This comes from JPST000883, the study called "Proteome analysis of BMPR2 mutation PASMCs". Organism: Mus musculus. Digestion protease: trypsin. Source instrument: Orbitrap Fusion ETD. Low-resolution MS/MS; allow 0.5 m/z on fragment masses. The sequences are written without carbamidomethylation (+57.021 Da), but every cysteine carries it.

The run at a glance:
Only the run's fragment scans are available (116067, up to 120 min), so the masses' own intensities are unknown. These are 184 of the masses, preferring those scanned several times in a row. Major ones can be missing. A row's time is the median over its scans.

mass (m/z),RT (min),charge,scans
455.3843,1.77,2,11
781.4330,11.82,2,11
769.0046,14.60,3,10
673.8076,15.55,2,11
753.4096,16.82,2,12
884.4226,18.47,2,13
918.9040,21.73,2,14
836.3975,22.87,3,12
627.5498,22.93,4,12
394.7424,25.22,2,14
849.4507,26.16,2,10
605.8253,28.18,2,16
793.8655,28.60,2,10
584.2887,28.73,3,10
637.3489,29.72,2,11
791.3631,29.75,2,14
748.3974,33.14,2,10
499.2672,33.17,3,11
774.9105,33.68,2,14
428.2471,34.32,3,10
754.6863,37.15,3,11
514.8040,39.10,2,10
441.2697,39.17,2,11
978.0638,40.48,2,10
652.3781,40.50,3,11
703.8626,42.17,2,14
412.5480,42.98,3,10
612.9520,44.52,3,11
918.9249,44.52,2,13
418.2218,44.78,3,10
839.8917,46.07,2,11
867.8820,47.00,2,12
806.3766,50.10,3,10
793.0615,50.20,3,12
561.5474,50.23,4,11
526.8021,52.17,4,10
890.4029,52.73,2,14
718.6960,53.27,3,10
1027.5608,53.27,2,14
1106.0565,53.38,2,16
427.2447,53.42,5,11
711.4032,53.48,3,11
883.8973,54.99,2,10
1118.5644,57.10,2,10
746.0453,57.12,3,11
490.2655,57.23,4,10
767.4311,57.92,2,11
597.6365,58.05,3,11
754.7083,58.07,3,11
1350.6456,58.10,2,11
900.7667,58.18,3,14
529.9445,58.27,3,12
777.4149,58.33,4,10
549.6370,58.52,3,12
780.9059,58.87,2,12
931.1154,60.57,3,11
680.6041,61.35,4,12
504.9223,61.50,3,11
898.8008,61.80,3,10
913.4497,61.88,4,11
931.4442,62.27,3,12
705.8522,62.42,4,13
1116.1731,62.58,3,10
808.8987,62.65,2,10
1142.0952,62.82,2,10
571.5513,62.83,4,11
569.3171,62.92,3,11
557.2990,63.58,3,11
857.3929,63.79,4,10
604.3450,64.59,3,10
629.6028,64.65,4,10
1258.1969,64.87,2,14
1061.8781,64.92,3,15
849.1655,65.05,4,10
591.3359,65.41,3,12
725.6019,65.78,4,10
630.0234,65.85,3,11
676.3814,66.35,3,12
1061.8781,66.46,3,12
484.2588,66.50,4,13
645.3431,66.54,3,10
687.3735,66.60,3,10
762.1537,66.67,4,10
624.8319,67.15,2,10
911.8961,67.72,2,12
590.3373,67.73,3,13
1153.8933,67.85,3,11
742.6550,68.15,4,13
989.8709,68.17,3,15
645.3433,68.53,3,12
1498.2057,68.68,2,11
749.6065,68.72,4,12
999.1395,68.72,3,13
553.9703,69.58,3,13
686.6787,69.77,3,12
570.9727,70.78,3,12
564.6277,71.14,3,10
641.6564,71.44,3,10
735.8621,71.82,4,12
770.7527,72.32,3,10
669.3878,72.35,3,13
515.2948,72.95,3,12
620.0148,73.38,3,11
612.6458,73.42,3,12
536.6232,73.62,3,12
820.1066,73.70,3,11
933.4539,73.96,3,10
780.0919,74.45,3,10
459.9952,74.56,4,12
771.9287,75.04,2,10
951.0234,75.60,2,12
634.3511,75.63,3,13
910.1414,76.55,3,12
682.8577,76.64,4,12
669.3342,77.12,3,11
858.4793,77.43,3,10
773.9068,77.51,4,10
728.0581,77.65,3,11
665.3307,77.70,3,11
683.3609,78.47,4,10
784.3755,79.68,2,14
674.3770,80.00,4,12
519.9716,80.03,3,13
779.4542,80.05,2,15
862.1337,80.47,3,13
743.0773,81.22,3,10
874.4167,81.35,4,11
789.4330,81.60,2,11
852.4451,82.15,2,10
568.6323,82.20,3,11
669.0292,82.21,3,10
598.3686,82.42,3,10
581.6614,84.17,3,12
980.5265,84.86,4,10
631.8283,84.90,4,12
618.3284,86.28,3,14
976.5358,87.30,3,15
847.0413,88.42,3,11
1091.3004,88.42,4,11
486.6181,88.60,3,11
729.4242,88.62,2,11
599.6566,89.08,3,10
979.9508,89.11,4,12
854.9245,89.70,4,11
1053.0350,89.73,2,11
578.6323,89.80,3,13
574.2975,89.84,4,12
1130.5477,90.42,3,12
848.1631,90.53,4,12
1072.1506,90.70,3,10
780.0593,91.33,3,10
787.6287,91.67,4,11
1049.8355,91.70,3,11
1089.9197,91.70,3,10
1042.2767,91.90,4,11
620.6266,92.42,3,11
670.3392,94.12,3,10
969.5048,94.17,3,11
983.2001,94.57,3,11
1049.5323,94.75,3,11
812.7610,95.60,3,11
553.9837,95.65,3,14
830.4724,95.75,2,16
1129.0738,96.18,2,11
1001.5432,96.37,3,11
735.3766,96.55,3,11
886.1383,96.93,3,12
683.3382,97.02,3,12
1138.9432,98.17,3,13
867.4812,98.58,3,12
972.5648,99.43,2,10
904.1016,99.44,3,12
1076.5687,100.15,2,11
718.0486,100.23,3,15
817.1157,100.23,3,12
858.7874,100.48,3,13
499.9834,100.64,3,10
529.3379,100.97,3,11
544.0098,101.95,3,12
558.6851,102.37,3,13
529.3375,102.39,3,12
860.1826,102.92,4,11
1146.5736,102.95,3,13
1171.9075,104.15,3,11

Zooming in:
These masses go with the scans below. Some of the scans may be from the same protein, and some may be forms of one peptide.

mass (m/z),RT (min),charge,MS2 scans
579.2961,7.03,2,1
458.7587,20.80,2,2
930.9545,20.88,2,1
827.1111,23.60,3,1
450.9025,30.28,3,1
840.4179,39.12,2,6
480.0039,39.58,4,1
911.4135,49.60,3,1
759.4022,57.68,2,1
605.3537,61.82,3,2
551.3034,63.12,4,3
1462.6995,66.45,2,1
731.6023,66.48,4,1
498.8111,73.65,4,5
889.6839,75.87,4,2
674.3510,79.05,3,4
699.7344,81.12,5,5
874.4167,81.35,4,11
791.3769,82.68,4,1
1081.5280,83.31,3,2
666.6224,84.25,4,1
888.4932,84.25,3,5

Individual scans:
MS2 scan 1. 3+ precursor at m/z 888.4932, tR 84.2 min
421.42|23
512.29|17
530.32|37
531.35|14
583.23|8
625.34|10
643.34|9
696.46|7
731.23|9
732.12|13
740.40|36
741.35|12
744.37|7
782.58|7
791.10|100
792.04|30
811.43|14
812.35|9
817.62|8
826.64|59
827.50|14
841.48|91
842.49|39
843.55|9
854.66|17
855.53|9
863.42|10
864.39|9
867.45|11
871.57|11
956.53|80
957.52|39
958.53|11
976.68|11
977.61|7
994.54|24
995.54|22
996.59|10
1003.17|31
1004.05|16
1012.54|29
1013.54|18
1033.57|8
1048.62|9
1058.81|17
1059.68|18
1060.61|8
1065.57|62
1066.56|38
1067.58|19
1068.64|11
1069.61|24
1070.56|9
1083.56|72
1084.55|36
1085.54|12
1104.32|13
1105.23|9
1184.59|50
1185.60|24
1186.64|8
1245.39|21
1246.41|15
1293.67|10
Matched peaks:
m/z 530.32: y4
m/z 643.34: y5 +I
m/z 744.37: y6 +T
m/z 841.48: y7 +P
m/z 421.42: y7 2+
m/z 956.53: y8 +D
m/z 1069.61: y9 +I
m/z 1184.59: y10 +D
m/z 791.10: y14 2+
m/z 826.64: y15 2+ +A
m/z 1104.32: y20 2+
m/z 1012.54: b9
m/z 1083.56: b10 +A
m/z 1293.67: b12 +PL
m/z 740.40: b14 2+ +SV
m/z 854.66: b16 2+ +DI
m/z 1245.39: b23 2+
m/z 512.29: y4-H2O
m/z 625.34: y5-H2O
m/z 817.62: y15-H2O 2+
m/z 994.54: b9-H2O
m/z 1065.57: b10-H2O
m/z 1058.81: b20-H2O 2+
m/z 531.35: y4 isotope
m/z 842.49: y7 isotope
m/z 957.52: y8 isotope
m/z 1013.54: b9 isotope
m/z 1066.56: b10-H2O isotope
m/z 1070.56: y9 isotope
m/z 1084.55: b10 isotope
m/z 1185.60: y10 isotope
Best candidate: EITINQSLLAPLSVDIDPTIQQVR (prob. 0.90)
Source protein: Keratin, type II cytoskeletal 7 (Krt7, Q9DCV7) (or a close relative)

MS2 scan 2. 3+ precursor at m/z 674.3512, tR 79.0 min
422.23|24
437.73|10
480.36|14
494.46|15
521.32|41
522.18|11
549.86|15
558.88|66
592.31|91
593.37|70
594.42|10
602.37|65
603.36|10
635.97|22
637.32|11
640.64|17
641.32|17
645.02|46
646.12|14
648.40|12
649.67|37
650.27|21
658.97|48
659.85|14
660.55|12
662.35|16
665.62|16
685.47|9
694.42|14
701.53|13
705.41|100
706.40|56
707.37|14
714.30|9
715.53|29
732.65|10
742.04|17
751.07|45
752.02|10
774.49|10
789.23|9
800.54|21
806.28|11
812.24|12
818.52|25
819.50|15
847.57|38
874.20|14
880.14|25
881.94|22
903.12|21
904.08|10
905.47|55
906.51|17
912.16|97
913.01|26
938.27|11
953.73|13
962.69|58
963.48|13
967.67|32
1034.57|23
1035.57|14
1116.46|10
Matched peaks:
m/z 422.23: y3 +FQK
m/z 521.32: y4 +V
m/z 592.31: y5 +A
m/z 705.41: y6 +I
m/z 818.52: y7 +L
m/z 905.47: y8 +S
m/z 1034.57: y9 +E
m/z 732.65: y12 2+ +RCI
m/z 847.57: y14 2+ +TE
m/z 912.16: y15 2+ +E
m/z 962.69: y16 2+ +T
m/z 714.30: b6
m/z 437.73: b7 2+ +C
m/z 494.46: b8 2+ +I
m/z 1116.46: b9 +E
m/z 558.88: b9 2+
m/z 602.37: b10 2+ +S
m/z 658.97: b11 2+ +L
m/z 715.53: b12 2+ +I
m/z 751.07: b13 2+ +A
m/z 549.86: b9-H2O 2+
m/z 742.04: b13-H2O 2+
m/z 800.54: b14 2+ or y7-H2O
m/z 522.18: y4 isotope
m/z 706.40: y6 isotope
m/z 819.50: y7 isotope
m/z 906.51: y8 isotope
m/z 1035.57: y9 isotope
Best candidate: PTETERCIESLIAVFQK (prob. 0.99)
Source protein: Protein S100-A11 (S100a11, P50543)

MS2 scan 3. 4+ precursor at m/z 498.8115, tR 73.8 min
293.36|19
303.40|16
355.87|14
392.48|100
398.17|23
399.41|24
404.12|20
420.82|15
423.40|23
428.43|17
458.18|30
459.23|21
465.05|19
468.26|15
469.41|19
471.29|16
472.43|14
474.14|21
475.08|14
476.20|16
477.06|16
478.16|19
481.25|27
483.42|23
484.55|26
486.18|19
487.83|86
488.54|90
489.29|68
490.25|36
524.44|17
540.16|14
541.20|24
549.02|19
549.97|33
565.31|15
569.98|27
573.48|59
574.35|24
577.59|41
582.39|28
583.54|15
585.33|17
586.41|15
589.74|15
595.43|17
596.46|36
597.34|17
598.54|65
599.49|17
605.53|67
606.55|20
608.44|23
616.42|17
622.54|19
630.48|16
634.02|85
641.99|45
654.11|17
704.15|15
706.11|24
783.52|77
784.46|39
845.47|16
Matched peaks:
m/z 486.18: y4
m/z 573.48: y5 +S
m/z 783.52: y7 +PL
m/z 392.48: y7 2+
m/z 569.98: y11 2+
m/z 598.54: y12 2+ +G
m/z 641.99: y13 2+ +S
m/z 706.11: y15 2+ +GA
m/z 582.39: b6
m/z 355.87: b8 2+ +GA
m/z 399.41: b9 2+ +S
m/z 605.53: b14 2+
m/z 654.11: b15 2+ +P
m/z 469.41: b5 or y4-NH3
m/z 541.20: y10 2+ or b13 2+
m/z 574.35: y5 isotope
m/z 784.46: y7 isotope
Best candidate: AKVAVLGASGGIGQPLSLLLK (prob. 0.99)
Source protein: Malate dehydrogenase, mitochondrial (Mdh2, P08249)

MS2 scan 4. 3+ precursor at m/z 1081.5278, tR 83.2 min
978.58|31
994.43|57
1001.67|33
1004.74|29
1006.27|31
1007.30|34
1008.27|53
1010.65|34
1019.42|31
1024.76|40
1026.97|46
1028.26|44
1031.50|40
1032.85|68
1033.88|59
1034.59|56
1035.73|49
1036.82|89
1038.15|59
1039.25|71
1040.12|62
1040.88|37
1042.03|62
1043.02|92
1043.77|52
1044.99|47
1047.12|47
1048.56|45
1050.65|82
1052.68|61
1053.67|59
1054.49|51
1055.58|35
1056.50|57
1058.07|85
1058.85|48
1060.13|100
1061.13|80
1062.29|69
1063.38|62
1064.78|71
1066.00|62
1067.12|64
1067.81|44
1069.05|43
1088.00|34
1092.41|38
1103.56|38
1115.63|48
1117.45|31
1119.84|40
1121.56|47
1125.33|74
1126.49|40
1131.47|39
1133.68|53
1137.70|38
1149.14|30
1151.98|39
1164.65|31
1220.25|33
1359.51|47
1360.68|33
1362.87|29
Matched peaks:
m/z 994.43: y9
Best candidate: YSGKDGNNTQLSKTEFLSFMNTELAAFTK (prob. 0.60)
Source protein: Protein S100-A11 (S100a11, P50543), if the peptide is right

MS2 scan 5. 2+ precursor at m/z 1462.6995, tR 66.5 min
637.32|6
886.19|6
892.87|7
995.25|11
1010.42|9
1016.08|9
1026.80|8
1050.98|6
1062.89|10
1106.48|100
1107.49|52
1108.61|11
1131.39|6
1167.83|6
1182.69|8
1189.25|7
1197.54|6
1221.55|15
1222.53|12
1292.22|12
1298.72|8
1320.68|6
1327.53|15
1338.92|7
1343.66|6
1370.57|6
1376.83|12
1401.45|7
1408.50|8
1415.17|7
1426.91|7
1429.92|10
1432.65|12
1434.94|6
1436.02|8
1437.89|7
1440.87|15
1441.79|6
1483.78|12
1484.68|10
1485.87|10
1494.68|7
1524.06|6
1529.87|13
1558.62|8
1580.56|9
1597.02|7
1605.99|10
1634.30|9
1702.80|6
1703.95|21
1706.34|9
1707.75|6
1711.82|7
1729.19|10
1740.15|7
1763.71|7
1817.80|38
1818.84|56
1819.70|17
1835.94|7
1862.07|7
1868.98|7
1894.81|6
Matched peaks:
m/z 637.32: y5
m/z 1106.48: y9
m/z 1221.55: y10 +D
m/z 1320.68: y11 +V
m/z 1483.78: y12 +Y
m/z 1327.53: b12
m/z 1440.87: b13 +I
m/z 1702.80: b15 +YV
m/z 1817.80: b16 +D
m/z 1182.69: y20-H2O 2+
m/z 1107.49: y9 isotope
m/z 1222.53: y10 isotope
m/z 1441.79: b13 isotope
m/z 1484.68: y12 isotope
Best candidate: VIESISPDGHEYIYVDPMQLPYDSR picked at isotope +1 (prob. 0.90)
Source protein: Platelet-derived growth factor receptor alpha (Pdgfra, P26618)

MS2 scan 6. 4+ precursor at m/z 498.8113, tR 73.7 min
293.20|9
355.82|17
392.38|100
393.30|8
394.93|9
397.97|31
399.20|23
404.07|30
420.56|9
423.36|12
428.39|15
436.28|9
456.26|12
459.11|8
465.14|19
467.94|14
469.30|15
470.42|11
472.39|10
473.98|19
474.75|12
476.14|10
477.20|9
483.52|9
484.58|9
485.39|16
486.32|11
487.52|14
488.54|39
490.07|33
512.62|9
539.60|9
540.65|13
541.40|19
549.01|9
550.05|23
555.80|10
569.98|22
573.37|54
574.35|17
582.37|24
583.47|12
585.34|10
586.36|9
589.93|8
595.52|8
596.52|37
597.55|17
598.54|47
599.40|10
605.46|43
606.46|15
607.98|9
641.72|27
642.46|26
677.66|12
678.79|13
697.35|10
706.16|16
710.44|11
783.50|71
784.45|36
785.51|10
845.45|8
Same precursor as scan 3 and at about the same time. Recurring here: scan 3's b8 2+, b14 2+, y5, y7, y7 2+, y11 2+, y12 2+ and y15 2+.
Matched peaks:
m/z 573.37: y5
m/z 783.50: y7 +PL
m/z 392.38: y7 2+
m/z 569.98: y11 2+
m/z 598.54: y12 2+ +G
m/z 677.66: y14 2+ +AS
m/z 706.16: y15 2+ +G
m/z 469.30: b5
m/z 582.37: b6 +L
m/z 355.82: b8 2+ +GA
m/z 605.46: b14 2+
m/z 596.52: b14-H2O 2+
m/z 456.26: b11 2+ or y8 2+
m/z 541.40: y10 2+ or b13 2+
m/z 710.44: b8 or b16 2+
m/z 574.35: y5 isotope
m/z 583.47: b6 isotope
m/z 784.45: y7 isotope
Best candidate: AKVAVLGASGGIGQPLSLLLK (prob. 0.99)
Source protein: Malate dehydrogenase, mitochondrial (Mdh2, P08249)

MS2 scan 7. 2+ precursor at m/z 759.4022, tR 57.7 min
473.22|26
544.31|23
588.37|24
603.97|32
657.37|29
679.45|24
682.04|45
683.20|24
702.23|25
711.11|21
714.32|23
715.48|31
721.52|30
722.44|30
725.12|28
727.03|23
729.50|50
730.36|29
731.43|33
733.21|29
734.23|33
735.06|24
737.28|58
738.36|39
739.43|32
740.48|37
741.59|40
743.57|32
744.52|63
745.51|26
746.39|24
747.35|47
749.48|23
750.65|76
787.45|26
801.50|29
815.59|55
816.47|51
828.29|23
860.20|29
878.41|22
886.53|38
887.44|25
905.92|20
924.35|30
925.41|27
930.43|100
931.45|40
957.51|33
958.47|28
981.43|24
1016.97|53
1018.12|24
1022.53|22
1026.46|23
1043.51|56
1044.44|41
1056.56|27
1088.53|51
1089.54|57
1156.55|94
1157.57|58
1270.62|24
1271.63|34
Matched peaks:
m/z 588.37: y5
m/z 801.50: b6
m/z 930.43: b7 +E
m/z 1043.51: b8 +L
m/z 1156.55: b9 +L
m/z 1270.62: b10 +N
m/z 1026.46: b8-NH3
m/z 750.65: precursor-H2O 2+
m/z 931.45: b7 isotope
m/z 1044.44: b8 isotope
m/z 1157.57: b9 isotope
Best candidate: [Gln->pyro-Glu]-QLREYQELLNTK (prob. 0.90)
Source protein: Keratin, type II cytoskeletal 7 (Krt7, Q9DCV7) (or a close relative)

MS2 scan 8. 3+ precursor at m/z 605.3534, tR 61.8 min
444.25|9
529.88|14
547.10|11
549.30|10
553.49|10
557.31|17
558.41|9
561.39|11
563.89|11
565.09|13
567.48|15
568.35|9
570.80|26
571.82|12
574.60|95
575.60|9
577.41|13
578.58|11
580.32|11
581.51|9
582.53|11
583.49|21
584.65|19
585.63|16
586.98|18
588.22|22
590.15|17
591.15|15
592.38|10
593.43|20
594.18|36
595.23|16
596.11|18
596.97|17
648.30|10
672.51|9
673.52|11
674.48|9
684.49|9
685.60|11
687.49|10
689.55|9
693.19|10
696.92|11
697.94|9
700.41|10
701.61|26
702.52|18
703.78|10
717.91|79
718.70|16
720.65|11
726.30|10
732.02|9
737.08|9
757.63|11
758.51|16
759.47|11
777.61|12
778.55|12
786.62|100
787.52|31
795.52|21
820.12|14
Matched peaks:
m/z 557.31: y5
m/z 685.60: y6 +K
m/z 701.61: y12 2+
m/z 786.62: y14 2+ +GI
m/z 444.25: y4 or b8 2+
Best candidate: NKGITMLEEIKLPSIK (prob. 0.99)
Source protein: Platelet-derived growth factor receptor alpha (Pdgfra, P26618)

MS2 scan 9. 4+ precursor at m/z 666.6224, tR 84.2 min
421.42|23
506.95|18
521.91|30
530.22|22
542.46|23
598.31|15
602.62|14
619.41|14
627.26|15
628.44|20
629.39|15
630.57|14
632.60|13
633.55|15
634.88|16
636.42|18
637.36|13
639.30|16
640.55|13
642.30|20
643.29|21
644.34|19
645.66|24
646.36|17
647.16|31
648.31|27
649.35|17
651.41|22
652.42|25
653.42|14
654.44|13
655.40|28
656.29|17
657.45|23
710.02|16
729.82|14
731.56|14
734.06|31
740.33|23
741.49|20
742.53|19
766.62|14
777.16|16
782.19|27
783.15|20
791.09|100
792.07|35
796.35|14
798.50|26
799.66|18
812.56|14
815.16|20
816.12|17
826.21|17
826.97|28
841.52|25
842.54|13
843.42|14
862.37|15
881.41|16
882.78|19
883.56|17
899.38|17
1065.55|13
Same neutral mass as scan 1, in a different charge state and at about the same time. Recurring here: that scan's b14 2+, y4, y5, y7 and y14 2+.
Matched peaks:
m/z 530.22: y4
m/z 643.29: y5 +I
m/z 841.52: y7 +PT
m/z 791.09: y14 2+
m/z 899.38: b8
m/z 647.16: b12 2+
m/z 740.33: b14 2+ +SV
m/z 881.41: b8-H2O
m/z 1065.55: b10-H2O
m/z 842.54: y7 isotope
Best candidate: EITINQSLLAPLSVDIDPTIQQVR (prob. 0.90)
Source protein: Keratin, type II cytoskeletal 7 (Krt7, Q9DCV7) (or a close relative)

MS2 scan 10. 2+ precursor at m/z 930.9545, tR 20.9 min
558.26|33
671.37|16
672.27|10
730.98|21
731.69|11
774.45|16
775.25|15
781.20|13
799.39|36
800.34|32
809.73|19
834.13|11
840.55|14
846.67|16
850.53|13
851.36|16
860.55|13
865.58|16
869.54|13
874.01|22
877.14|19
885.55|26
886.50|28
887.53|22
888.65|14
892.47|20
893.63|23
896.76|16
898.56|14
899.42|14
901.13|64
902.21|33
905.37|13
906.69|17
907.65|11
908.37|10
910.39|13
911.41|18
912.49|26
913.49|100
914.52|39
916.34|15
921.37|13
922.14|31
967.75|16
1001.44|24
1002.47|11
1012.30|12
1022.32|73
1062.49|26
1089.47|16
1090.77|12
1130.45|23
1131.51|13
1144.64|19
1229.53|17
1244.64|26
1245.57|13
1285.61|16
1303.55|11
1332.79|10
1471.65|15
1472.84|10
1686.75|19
Matched peaks:
m/z 558.26: y4
m/z 671.37: y5 +L
m/z 799.39: y6 +K
m/z 1001.44: y8 +SD
m/z 1130.45: y9 +E
m/z 1229.53: y10 +V
m/z 1471.65: y12 +NQ
m/z 874.01: y14 2+ +KF
m/z 1062.49: b9
m/z 1303.55: b11 +KL
m/z 1686.75: b14 +HMD
m/z 1285.61: b11-H2O
m/z 922.14: precursor-H2O 2+
m/z 1002.47: y8 isotope
m/z 1131.51: y9 isotope
m/z 1472.84: y12 isotope
Best candidate: NKFNQVESDKLHMDR (prob. 0.99)
Source protein: Polypeptide N-acetylgalactosaminyltransferase 2 (Galnt2, Q6PB93)

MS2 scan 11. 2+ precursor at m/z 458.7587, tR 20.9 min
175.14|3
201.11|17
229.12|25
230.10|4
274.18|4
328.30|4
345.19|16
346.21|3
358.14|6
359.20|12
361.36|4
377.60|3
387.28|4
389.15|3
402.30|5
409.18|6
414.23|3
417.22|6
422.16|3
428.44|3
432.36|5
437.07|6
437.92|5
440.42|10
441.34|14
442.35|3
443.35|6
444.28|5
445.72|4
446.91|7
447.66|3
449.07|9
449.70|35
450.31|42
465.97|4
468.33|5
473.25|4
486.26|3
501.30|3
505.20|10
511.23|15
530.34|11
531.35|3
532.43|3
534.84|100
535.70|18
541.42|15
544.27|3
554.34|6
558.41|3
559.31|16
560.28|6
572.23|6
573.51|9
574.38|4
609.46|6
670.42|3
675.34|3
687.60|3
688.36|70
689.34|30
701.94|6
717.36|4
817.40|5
Matched peaks:
m/z 175.14: y1 +R
m/z 274.18: y2 +V
m/z 345.19: y3 +A
m/z 559.31: y5 +TI
m/z 688.36: y6 +E
m/z 817.40: y7 +E
m/z 229.12: b2 +VE
m/z 358.14: b3 +E
m/z 572.23: b5 +TI
m/z 670.42: y6-H2O
m/z 554.34: b5-H2O
m/z 201.11: a2
m/z 544.27: a5
m/z 449.70: precursor-H2O 2+
m/z 560.28: y5 isotope
m/z 689.34: y6 isotope
Best candidate: VEETIAVR (prob. 0.99)
Source protein: Platelet-derived growth factor receptor alpha (Pdgfra, P26618)

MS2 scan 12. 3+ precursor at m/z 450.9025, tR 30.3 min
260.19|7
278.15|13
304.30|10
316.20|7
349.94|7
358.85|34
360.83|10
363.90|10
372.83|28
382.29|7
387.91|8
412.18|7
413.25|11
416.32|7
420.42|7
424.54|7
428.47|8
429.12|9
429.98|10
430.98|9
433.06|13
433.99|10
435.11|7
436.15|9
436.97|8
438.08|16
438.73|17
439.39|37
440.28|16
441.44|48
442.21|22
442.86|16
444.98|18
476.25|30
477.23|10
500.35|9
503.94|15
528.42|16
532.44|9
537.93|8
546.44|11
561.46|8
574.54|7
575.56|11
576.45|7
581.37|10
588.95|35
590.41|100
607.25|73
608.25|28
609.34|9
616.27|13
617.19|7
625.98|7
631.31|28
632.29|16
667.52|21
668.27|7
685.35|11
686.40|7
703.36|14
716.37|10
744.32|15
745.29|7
Matched peaks:
m/z 260.19: y2 +LK
m/z 476.25: y4 +SE
m/z 607.25: y5 +M
m/z 360.83: y6 2+ +L
m/z 588.95: y10 2+
m/z 631.31: b6
m/z 316.20: b6 2+
m/z 744.32: b7 +L
m/z 372.83: b7 2+
m/z 546.44: b10 2+ +MSE
m/z 444.98: precursor-H2O 3+
m/z 477.23: y4 isotope
m/z 608.25: y5 isotope
m/z 745.29: b7 isotope
Best candidate: SSEKQALMSELK (prob. 0.99)
Source protein: Platelet-derived growth factor receptor alpha (Pdgfra, P26618) (or a close relative)

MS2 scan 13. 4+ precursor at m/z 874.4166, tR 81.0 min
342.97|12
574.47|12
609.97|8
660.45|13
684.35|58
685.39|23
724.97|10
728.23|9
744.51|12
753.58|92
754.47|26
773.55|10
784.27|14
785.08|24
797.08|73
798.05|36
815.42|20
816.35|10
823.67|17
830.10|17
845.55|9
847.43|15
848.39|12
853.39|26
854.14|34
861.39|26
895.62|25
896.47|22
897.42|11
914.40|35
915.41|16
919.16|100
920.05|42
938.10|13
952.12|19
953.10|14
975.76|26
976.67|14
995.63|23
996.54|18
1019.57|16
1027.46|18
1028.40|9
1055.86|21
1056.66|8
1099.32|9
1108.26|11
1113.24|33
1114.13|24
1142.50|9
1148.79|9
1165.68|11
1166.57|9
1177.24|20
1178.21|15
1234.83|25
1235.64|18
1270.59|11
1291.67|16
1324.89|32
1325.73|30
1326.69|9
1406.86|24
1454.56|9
Matched peaks:
m/z 684.35: y6
m/z 342.97: y6 2+
m/z 847.43: y7 +Y
m/z 1019.57: y9 +GD
m/z 574.47: y10 2+ +K
m/z 609.97: y11 2+ +A
m/z 660.45: y12 2+ +T
m/z 724.97: y13 2+ +E
m/z 753.58: y14 2+ +G
m/z 797.08: y15 2+ +S
m/z 853.39: y16 2+ +L
m/z 919.16: y17 2+ +M
m/z 975.76: y18 2+ +I
m/z 1055.86: y19 2+ +C
m/z 1113.24: y20 2+ +D
m/z 1148.79: y21 2+ +A
m/z 1177.24: y22 2+ +G
m/z 1234.83: y23 2+ +D
m/z 823.67: y23 3+
m/z 861.39: y24 3+ +L
m/z 815.42: b9
m/z 914.40: b10 +V
m/z 1027.46: b11 +L
m/z 1142.50: b12 +D
m/z 1270.59: b14 +GA
m/z 830.10: b17 2+ +DCI
m/z 895.62: b18 2+ +M
m/z 952.12: b19 2+ +L
m/z 995.63: b20 2+ +S
m/z 1324.89: b27 2+
m/z 1454.56: b29 2+ +YP
m/z 1165.68: b24-H2O 2+
m/z 685.39: y6 isotope
m/z 816.35: b9 isotope
m/z 915.41: b10 isotope
m/z 1028.40: b11 isotope
Best candidate: AEGSDVANAVLDGADCIMLSGETAKGDYPLEAVR (prob. 0.99)
Source protein: Pyruvate kinase PKM (Pkm, P52480)

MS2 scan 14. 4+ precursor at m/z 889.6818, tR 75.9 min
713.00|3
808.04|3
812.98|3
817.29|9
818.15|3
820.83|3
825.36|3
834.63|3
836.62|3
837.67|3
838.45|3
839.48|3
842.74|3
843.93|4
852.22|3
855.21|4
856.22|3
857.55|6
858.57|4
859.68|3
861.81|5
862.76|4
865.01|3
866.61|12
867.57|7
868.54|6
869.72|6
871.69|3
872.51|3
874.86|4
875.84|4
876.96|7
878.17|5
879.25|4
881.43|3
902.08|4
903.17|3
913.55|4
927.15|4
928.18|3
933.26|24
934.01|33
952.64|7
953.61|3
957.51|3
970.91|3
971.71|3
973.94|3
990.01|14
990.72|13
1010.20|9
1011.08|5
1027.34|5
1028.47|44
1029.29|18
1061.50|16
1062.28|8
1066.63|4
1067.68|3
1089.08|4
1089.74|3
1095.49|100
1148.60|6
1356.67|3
Matched peaks:
m/z 866.61: y14 2+
m/z 1010.20: y17 2+ +DTA
m/z 990.01: y26 3+
m/z 1028.47: y27 3+ +D
m/z 933.26: y24 3+ or b18-NH3 2+
Best candidate: ICTVDGIPARLDILDTAGQEEFGAMREQYMR (prob. 0.99)
Source protein: Ras-related protein R-Ras (Rras, P10833)

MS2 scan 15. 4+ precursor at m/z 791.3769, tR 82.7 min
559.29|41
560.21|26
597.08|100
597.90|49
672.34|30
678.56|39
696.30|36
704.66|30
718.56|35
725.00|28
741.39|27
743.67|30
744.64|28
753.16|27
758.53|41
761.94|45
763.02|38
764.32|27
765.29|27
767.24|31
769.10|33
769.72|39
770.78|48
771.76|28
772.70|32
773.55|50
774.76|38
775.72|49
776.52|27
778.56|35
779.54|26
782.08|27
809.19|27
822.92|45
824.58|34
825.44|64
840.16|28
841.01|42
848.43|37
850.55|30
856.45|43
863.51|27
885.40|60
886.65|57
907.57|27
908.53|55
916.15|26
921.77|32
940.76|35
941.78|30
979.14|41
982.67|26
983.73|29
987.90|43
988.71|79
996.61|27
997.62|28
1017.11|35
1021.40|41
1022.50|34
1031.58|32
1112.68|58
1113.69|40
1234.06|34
Matched peaks:
m/z 597.08: y5
m/z 696.30: y6 +V
m/z 672.34: y11 2+
m/z 996.61: y18 2+
m/z 850.55: y23 3+
m/z 983.73: b19 2+
m/z 825.44: y7 or b8
m/z 597.90: y5 isotope
Best candidate: LGPVDMLVNCAGTSMSGKFEELEVSSFEK picked at isotope +1 (prob. 0.60) or LGPVDMLVN[Deamidated]CAGTSMSGKFEELEVSSFEK (prob. 0.10)
Deamidation and a 13C precursor both add about 1 Da.
Source protein: 3-ketodihydrosphingosine reductase (Kdsr, Q6GV12), if the peptide is right

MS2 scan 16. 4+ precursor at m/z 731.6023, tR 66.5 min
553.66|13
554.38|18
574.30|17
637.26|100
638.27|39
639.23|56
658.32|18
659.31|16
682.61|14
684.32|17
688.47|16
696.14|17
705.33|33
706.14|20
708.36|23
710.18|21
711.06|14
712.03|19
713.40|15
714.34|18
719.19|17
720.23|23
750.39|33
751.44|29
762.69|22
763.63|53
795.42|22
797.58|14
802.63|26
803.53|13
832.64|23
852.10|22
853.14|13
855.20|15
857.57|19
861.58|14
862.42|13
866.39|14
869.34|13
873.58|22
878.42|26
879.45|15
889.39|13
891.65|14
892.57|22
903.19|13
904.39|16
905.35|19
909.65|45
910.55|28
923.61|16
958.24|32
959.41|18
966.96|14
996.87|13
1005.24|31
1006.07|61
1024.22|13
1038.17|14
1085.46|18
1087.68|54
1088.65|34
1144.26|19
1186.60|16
Matched peaks:
m/z 637.26: y5
m/z 750.39: y6 +L
m/z 878.42: y7 +Q
m/z 802.63: b14 2+
m/z 852.10: b15 2+ +V
m/z 909.65: b16 2+ +D
m/z 958.24: b17 2+ +P
m/z 1087.68: b19 2+ +MQ
m/z 1144.26: b20 2+ +L
m/z 708.36: b7-H2O
m/z 638.27: y5 isotope
m/z 879.45: y7 isotope
Best candidate: VIESISPDGHEYIYVDPMQLPYDSR (prob. 0.90)
Source protein: Platelet-derived growth factor receptor alpha (Pdgfra, P26618)

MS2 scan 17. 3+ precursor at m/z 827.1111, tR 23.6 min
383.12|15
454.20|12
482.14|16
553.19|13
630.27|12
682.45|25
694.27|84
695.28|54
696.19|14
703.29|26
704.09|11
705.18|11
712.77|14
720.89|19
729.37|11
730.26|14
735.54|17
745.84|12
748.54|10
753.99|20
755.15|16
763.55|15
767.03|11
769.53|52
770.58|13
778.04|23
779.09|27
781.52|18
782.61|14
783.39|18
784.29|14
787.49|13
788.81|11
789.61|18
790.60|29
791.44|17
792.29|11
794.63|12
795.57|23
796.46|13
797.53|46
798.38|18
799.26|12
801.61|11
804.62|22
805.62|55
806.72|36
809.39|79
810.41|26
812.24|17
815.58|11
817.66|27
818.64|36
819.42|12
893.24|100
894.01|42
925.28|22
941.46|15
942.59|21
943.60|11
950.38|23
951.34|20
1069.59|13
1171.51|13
Matched peaks:
m/z 630.27: y8
m/z 729.37: y9 +V
m/z 941.46: y11 +LV
m/z 1069.59: y12 +K
m/z 893.24: y19 2+
m/z 694.27: b8
m/z 1171.51: b13
m/z 769.53: b16 2+ +THK
m/z 925.28: b19 2+ +LVV
Best candidate: GGGPGPRDPPPGETHKLVVVGGGGVGK picked at isotope +1 (prob. 0.40)
Source protein: Ras-related protein R-Ras (Rras, P10833), if the peptide is right

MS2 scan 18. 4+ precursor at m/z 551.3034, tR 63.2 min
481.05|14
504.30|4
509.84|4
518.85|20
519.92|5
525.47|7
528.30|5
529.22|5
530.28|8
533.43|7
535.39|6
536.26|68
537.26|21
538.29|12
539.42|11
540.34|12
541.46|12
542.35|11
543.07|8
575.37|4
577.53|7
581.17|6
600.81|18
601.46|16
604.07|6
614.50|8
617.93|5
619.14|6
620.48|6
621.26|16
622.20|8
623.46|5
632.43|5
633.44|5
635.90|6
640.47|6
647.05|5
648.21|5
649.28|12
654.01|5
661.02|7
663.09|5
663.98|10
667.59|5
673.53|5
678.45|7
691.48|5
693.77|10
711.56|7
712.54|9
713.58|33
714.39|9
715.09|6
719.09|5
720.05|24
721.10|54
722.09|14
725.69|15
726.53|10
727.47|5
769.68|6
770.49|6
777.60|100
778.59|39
Matched peaks:
m/z 536.26: y5
m/z 649.28: y6 +L
m/z 663.98: b12 2+
m/z 721.10: b13 2+ +N
m/z 777.60: b14 2+ +L
m/z 537.26: y5 isotope
Best candidate: IMTHLGPHLNIVNLLGACTK (prob. 0.90)
Source protein: Platelet-derived growth factor receptor alpha (Pdgfra, P26618)

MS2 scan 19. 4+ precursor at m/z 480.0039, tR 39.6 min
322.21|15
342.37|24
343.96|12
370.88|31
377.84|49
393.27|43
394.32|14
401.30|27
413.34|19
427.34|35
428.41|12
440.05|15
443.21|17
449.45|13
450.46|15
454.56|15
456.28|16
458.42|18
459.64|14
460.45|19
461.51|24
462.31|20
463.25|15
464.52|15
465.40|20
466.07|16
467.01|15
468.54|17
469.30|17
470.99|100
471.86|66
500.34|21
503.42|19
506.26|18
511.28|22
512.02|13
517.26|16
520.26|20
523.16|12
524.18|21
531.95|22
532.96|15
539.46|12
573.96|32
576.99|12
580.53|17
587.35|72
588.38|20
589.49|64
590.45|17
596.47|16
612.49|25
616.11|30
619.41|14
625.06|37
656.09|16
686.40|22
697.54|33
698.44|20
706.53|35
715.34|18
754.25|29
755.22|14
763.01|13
Matched peaks:
m/z 322.21: y2 +FR
m/z 393.27: y3 +A
m/z 506.26: y4 +L
m/z 589.49: y10 2+
m/z 625.06: y11 2+ +A
m/z 370.88: b7 2+
m/z 656.09: b12 2+
m/z 706.53: b13 2+ +T
m/z 763.01: b14 2+ +L
m/z 531.95: y9 2+ or y14 3+
m/z 394.32: y3 isotope
Best candidate: ARPETNADLRDATLAFR (prob. 0.99)
Source protein: Nectin-2 (Nectin2, P32507)

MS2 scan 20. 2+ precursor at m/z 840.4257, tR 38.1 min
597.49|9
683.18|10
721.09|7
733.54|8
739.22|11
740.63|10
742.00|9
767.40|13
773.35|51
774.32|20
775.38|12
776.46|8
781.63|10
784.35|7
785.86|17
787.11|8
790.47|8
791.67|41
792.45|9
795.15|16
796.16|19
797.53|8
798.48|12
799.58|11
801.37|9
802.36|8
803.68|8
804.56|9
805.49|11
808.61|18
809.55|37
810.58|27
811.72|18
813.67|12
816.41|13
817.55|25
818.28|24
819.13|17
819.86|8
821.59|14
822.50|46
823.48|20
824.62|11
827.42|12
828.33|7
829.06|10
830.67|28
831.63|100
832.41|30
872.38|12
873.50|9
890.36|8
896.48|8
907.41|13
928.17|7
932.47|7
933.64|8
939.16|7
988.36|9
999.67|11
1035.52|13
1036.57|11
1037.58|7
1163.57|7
Matched peaks:
m/z 773.35: y6
m/z 872.38: y7 +V
m/z 1035.52: y8 +Y
m/z 1163.57: y9 +Q
m/z 907.41: b8
m/z 890.36: b8-NH3
m/z 831.63: precursor-H2O 2+
m/z 774.32: y6 isotope
Best candidate: QADTTQYVPMLERK (prob. 0.99)
Source protein: Platelet-derived growth factor receptor alpha (Pdgfra, P26618)

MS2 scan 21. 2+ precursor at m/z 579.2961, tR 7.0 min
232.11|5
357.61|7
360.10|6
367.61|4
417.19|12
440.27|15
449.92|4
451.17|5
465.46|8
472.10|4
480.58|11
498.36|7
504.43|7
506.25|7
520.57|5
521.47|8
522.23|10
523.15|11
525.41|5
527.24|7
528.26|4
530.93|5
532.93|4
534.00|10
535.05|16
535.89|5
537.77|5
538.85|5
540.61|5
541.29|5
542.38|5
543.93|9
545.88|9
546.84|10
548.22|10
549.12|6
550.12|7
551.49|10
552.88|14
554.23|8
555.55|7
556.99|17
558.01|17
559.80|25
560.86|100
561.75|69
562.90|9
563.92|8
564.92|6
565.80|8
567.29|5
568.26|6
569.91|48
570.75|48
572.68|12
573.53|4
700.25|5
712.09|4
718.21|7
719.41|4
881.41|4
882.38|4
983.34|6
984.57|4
Matched peaks:
m/z 440.27: y4
m/z 718.21: b7
m/z 983.34: b10 +PPA
m/z 881.41: y9-NH3
m/z 700.25: b7-H2O
m/z 232.11: a2
m/z 569.91: precursor-H2O 2+
Best candidate: CVSTGGRPPAR (prob. 0.90)
Source protein: Nectin-2 (Nectin2, P32507)

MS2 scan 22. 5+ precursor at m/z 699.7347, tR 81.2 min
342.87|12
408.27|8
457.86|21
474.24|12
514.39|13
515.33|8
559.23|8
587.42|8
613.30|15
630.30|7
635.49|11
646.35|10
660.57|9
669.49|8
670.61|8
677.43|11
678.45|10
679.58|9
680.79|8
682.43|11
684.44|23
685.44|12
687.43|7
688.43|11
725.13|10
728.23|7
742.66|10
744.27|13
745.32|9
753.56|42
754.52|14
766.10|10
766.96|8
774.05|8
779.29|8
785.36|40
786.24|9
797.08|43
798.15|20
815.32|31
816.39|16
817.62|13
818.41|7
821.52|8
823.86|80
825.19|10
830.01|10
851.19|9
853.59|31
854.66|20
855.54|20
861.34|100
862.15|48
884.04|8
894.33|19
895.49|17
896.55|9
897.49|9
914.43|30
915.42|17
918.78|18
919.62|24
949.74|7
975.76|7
Same neutral mass as scan 13, at another charge and at about the same time. Shared peaks include scan 13's y6 2+, y12 2+, y14 2+, y15 2+, y16 2+, y18 2+, y23 3+ and y24 3+.
Matched peaks:
m/z 474.24: y4
m/z 587.42: y5 +L
m/z 684.44: y6 +P
m/z 342.87: y6 2+
m/z 660.57: y12 2+
m/z 753.56: y14 2+ +GE
m/z 797.08: y15 2+ +S
m/z 853.59: y16 2+ +L
m/z 975.76: y18 2+ +IM
m/z 785.36: y22 3+
m/z 823.86: y23 3+ +D
m/z 861.34: y24 3+ +L
m/z 559.23: b6
m/z 630.30: b7 +A
m/z 744.27: b8 +N
m/z 815.32: b9 +A
m/z 408.27: b9 2+
m/z 914.43: b10 +V
m/z 830.01: b17 2+
m/z 685.44: y6 isotope
m/z 816.39: b9 isotope
m/z 915.42: b10 isotope
Best candidate: AEGSDVANAVLDGADCIMLSGETAKGDYPLEAVR (prob. 0.99)
Source protein: Pyruvate kinase PKM (Pkm, P52480)

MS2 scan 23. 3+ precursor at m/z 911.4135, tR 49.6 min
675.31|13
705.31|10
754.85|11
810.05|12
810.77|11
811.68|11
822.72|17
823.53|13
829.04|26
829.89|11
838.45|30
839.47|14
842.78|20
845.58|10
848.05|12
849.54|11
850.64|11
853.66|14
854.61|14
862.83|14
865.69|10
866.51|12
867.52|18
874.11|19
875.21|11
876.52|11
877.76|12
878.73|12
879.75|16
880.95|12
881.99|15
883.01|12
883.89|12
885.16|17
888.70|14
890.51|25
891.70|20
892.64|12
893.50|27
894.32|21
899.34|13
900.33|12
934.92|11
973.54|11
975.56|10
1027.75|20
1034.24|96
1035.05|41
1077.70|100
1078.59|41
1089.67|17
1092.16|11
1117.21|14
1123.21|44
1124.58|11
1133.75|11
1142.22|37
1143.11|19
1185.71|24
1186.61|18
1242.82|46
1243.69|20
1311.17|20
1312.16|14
Matched peaks:
m/z 705.31: y6
m/z 810.05: y14 2+
m/z 934.92: y16 2+ +SY
m/z 1034.24: y18 2+ +PT
m/z 1077.70: y19 2+ +S
m/z 1142.22: y20 2+ +E
m/z 1185.71: y21 2+ +S
m/z 1242.82: y22 2+ +N
Best candidate: FTNSESPTSYSHMDSDKLSGLWSR (prob. 0.90)
Source protein: Torsin-1A-interacting protein 2 (Tor1aip2, Q8BYU6)

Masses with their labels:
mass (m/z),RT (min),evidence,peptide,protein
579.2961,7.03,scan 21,CVSTGGRPPAR,Nectin2
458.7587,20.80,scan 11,VEETIAVR,Pdgfra
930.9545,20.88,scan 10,NKFNQVESDKLHMDR,Galnt2
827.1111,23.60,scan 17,GGGPGPRDPPPGETHKLVVVGGGGVGK picked at isotope +1 (only a guess),"Rras, if the peptide is right"
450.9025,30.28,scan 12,SSEKQALMSELK,Pdgfra (or a close relative)
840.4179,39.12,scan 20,QADTTQYVPMLERK,Pdgfra
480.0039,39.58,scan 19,ARPETNADLRDATLAFR,Nectin2
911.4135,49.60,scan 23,FTNSESPTSYSHMDSDKLSGLWSR,Tor1aip2
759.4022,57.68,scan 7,[Gln->pyro-Glu]-QLREYQELLNTK,Krt7 (or a close relative)
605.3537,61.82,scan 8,NKGITMLEEIKLPSIK,Pdgfra
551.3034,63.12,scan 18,IMTHLGPHLNIVNLLGACTK,Pdgfra
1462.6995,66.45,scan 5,VIESISPDGHEYIYVDPMQLPYDSR picked at isotope +1,Pdgfra
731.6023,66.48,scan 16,VIESISPDGHEYIYVDPMQLPYDSR,Pdgfra
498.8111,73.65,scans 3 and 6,AKVAVLGASGGIGQPLSLLLK,Mdh2
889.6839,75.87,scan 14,ICTVDGIPARLDILDTAGQEEFGAMREQYMR,Rras
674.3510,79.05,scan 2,PTETERCIESLIAVFQK,S100a11
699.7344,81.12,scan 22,AEGSDVANAVLDGADCIMLSGETAKGDYPLEAVR,Pkm
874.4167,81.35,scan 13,AEGSDVANAVLDGADCIMLSGETAKGDYPLEAVR,Pkm
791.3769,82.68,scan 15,LGPVDMLVNCAGTSMSGKFEELEVSSFEK picked at isotope +1 (uncertain),"Kdsr, if the peptide is right"
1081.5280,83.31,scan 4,YSGKDGNNTQLSKTEFLSFMNTELAAFTK (uncertain),"S100a11, if the peptide is right"
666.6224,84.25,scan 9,EITINQSLLAPLSVDIDPTIQQVR,Krt7 (or a close relative)
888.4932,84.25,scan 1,EITINQSLLAPLSVDIDPTIQQVR,Krt7 (or a close relative)

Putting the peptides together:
- Scans 1, 7 and 9: 2 peptides of Keratin, type II cytoskeletal 7 (Krt7, Q9DCV7). These scans cover residues 59-82 and 365-376 of its 457 residues.
- Scans 5, 8, 11, 12, 16, 18 and 20: 6 peptides of Platelet-derived growth factor receptor alpha (Pdgfra, P26618). These scans cover residues 255-270, 493-500, 561-585, 635-666 and 736-749 of its 1089 residues. 1 of the peptides could also come from a close relative.
- Scans 19 and 21: 2 peptides of Nectin-2 (Nectin2, P32507). These scans cover residues 103-119 and 174-184 of its 530 residues.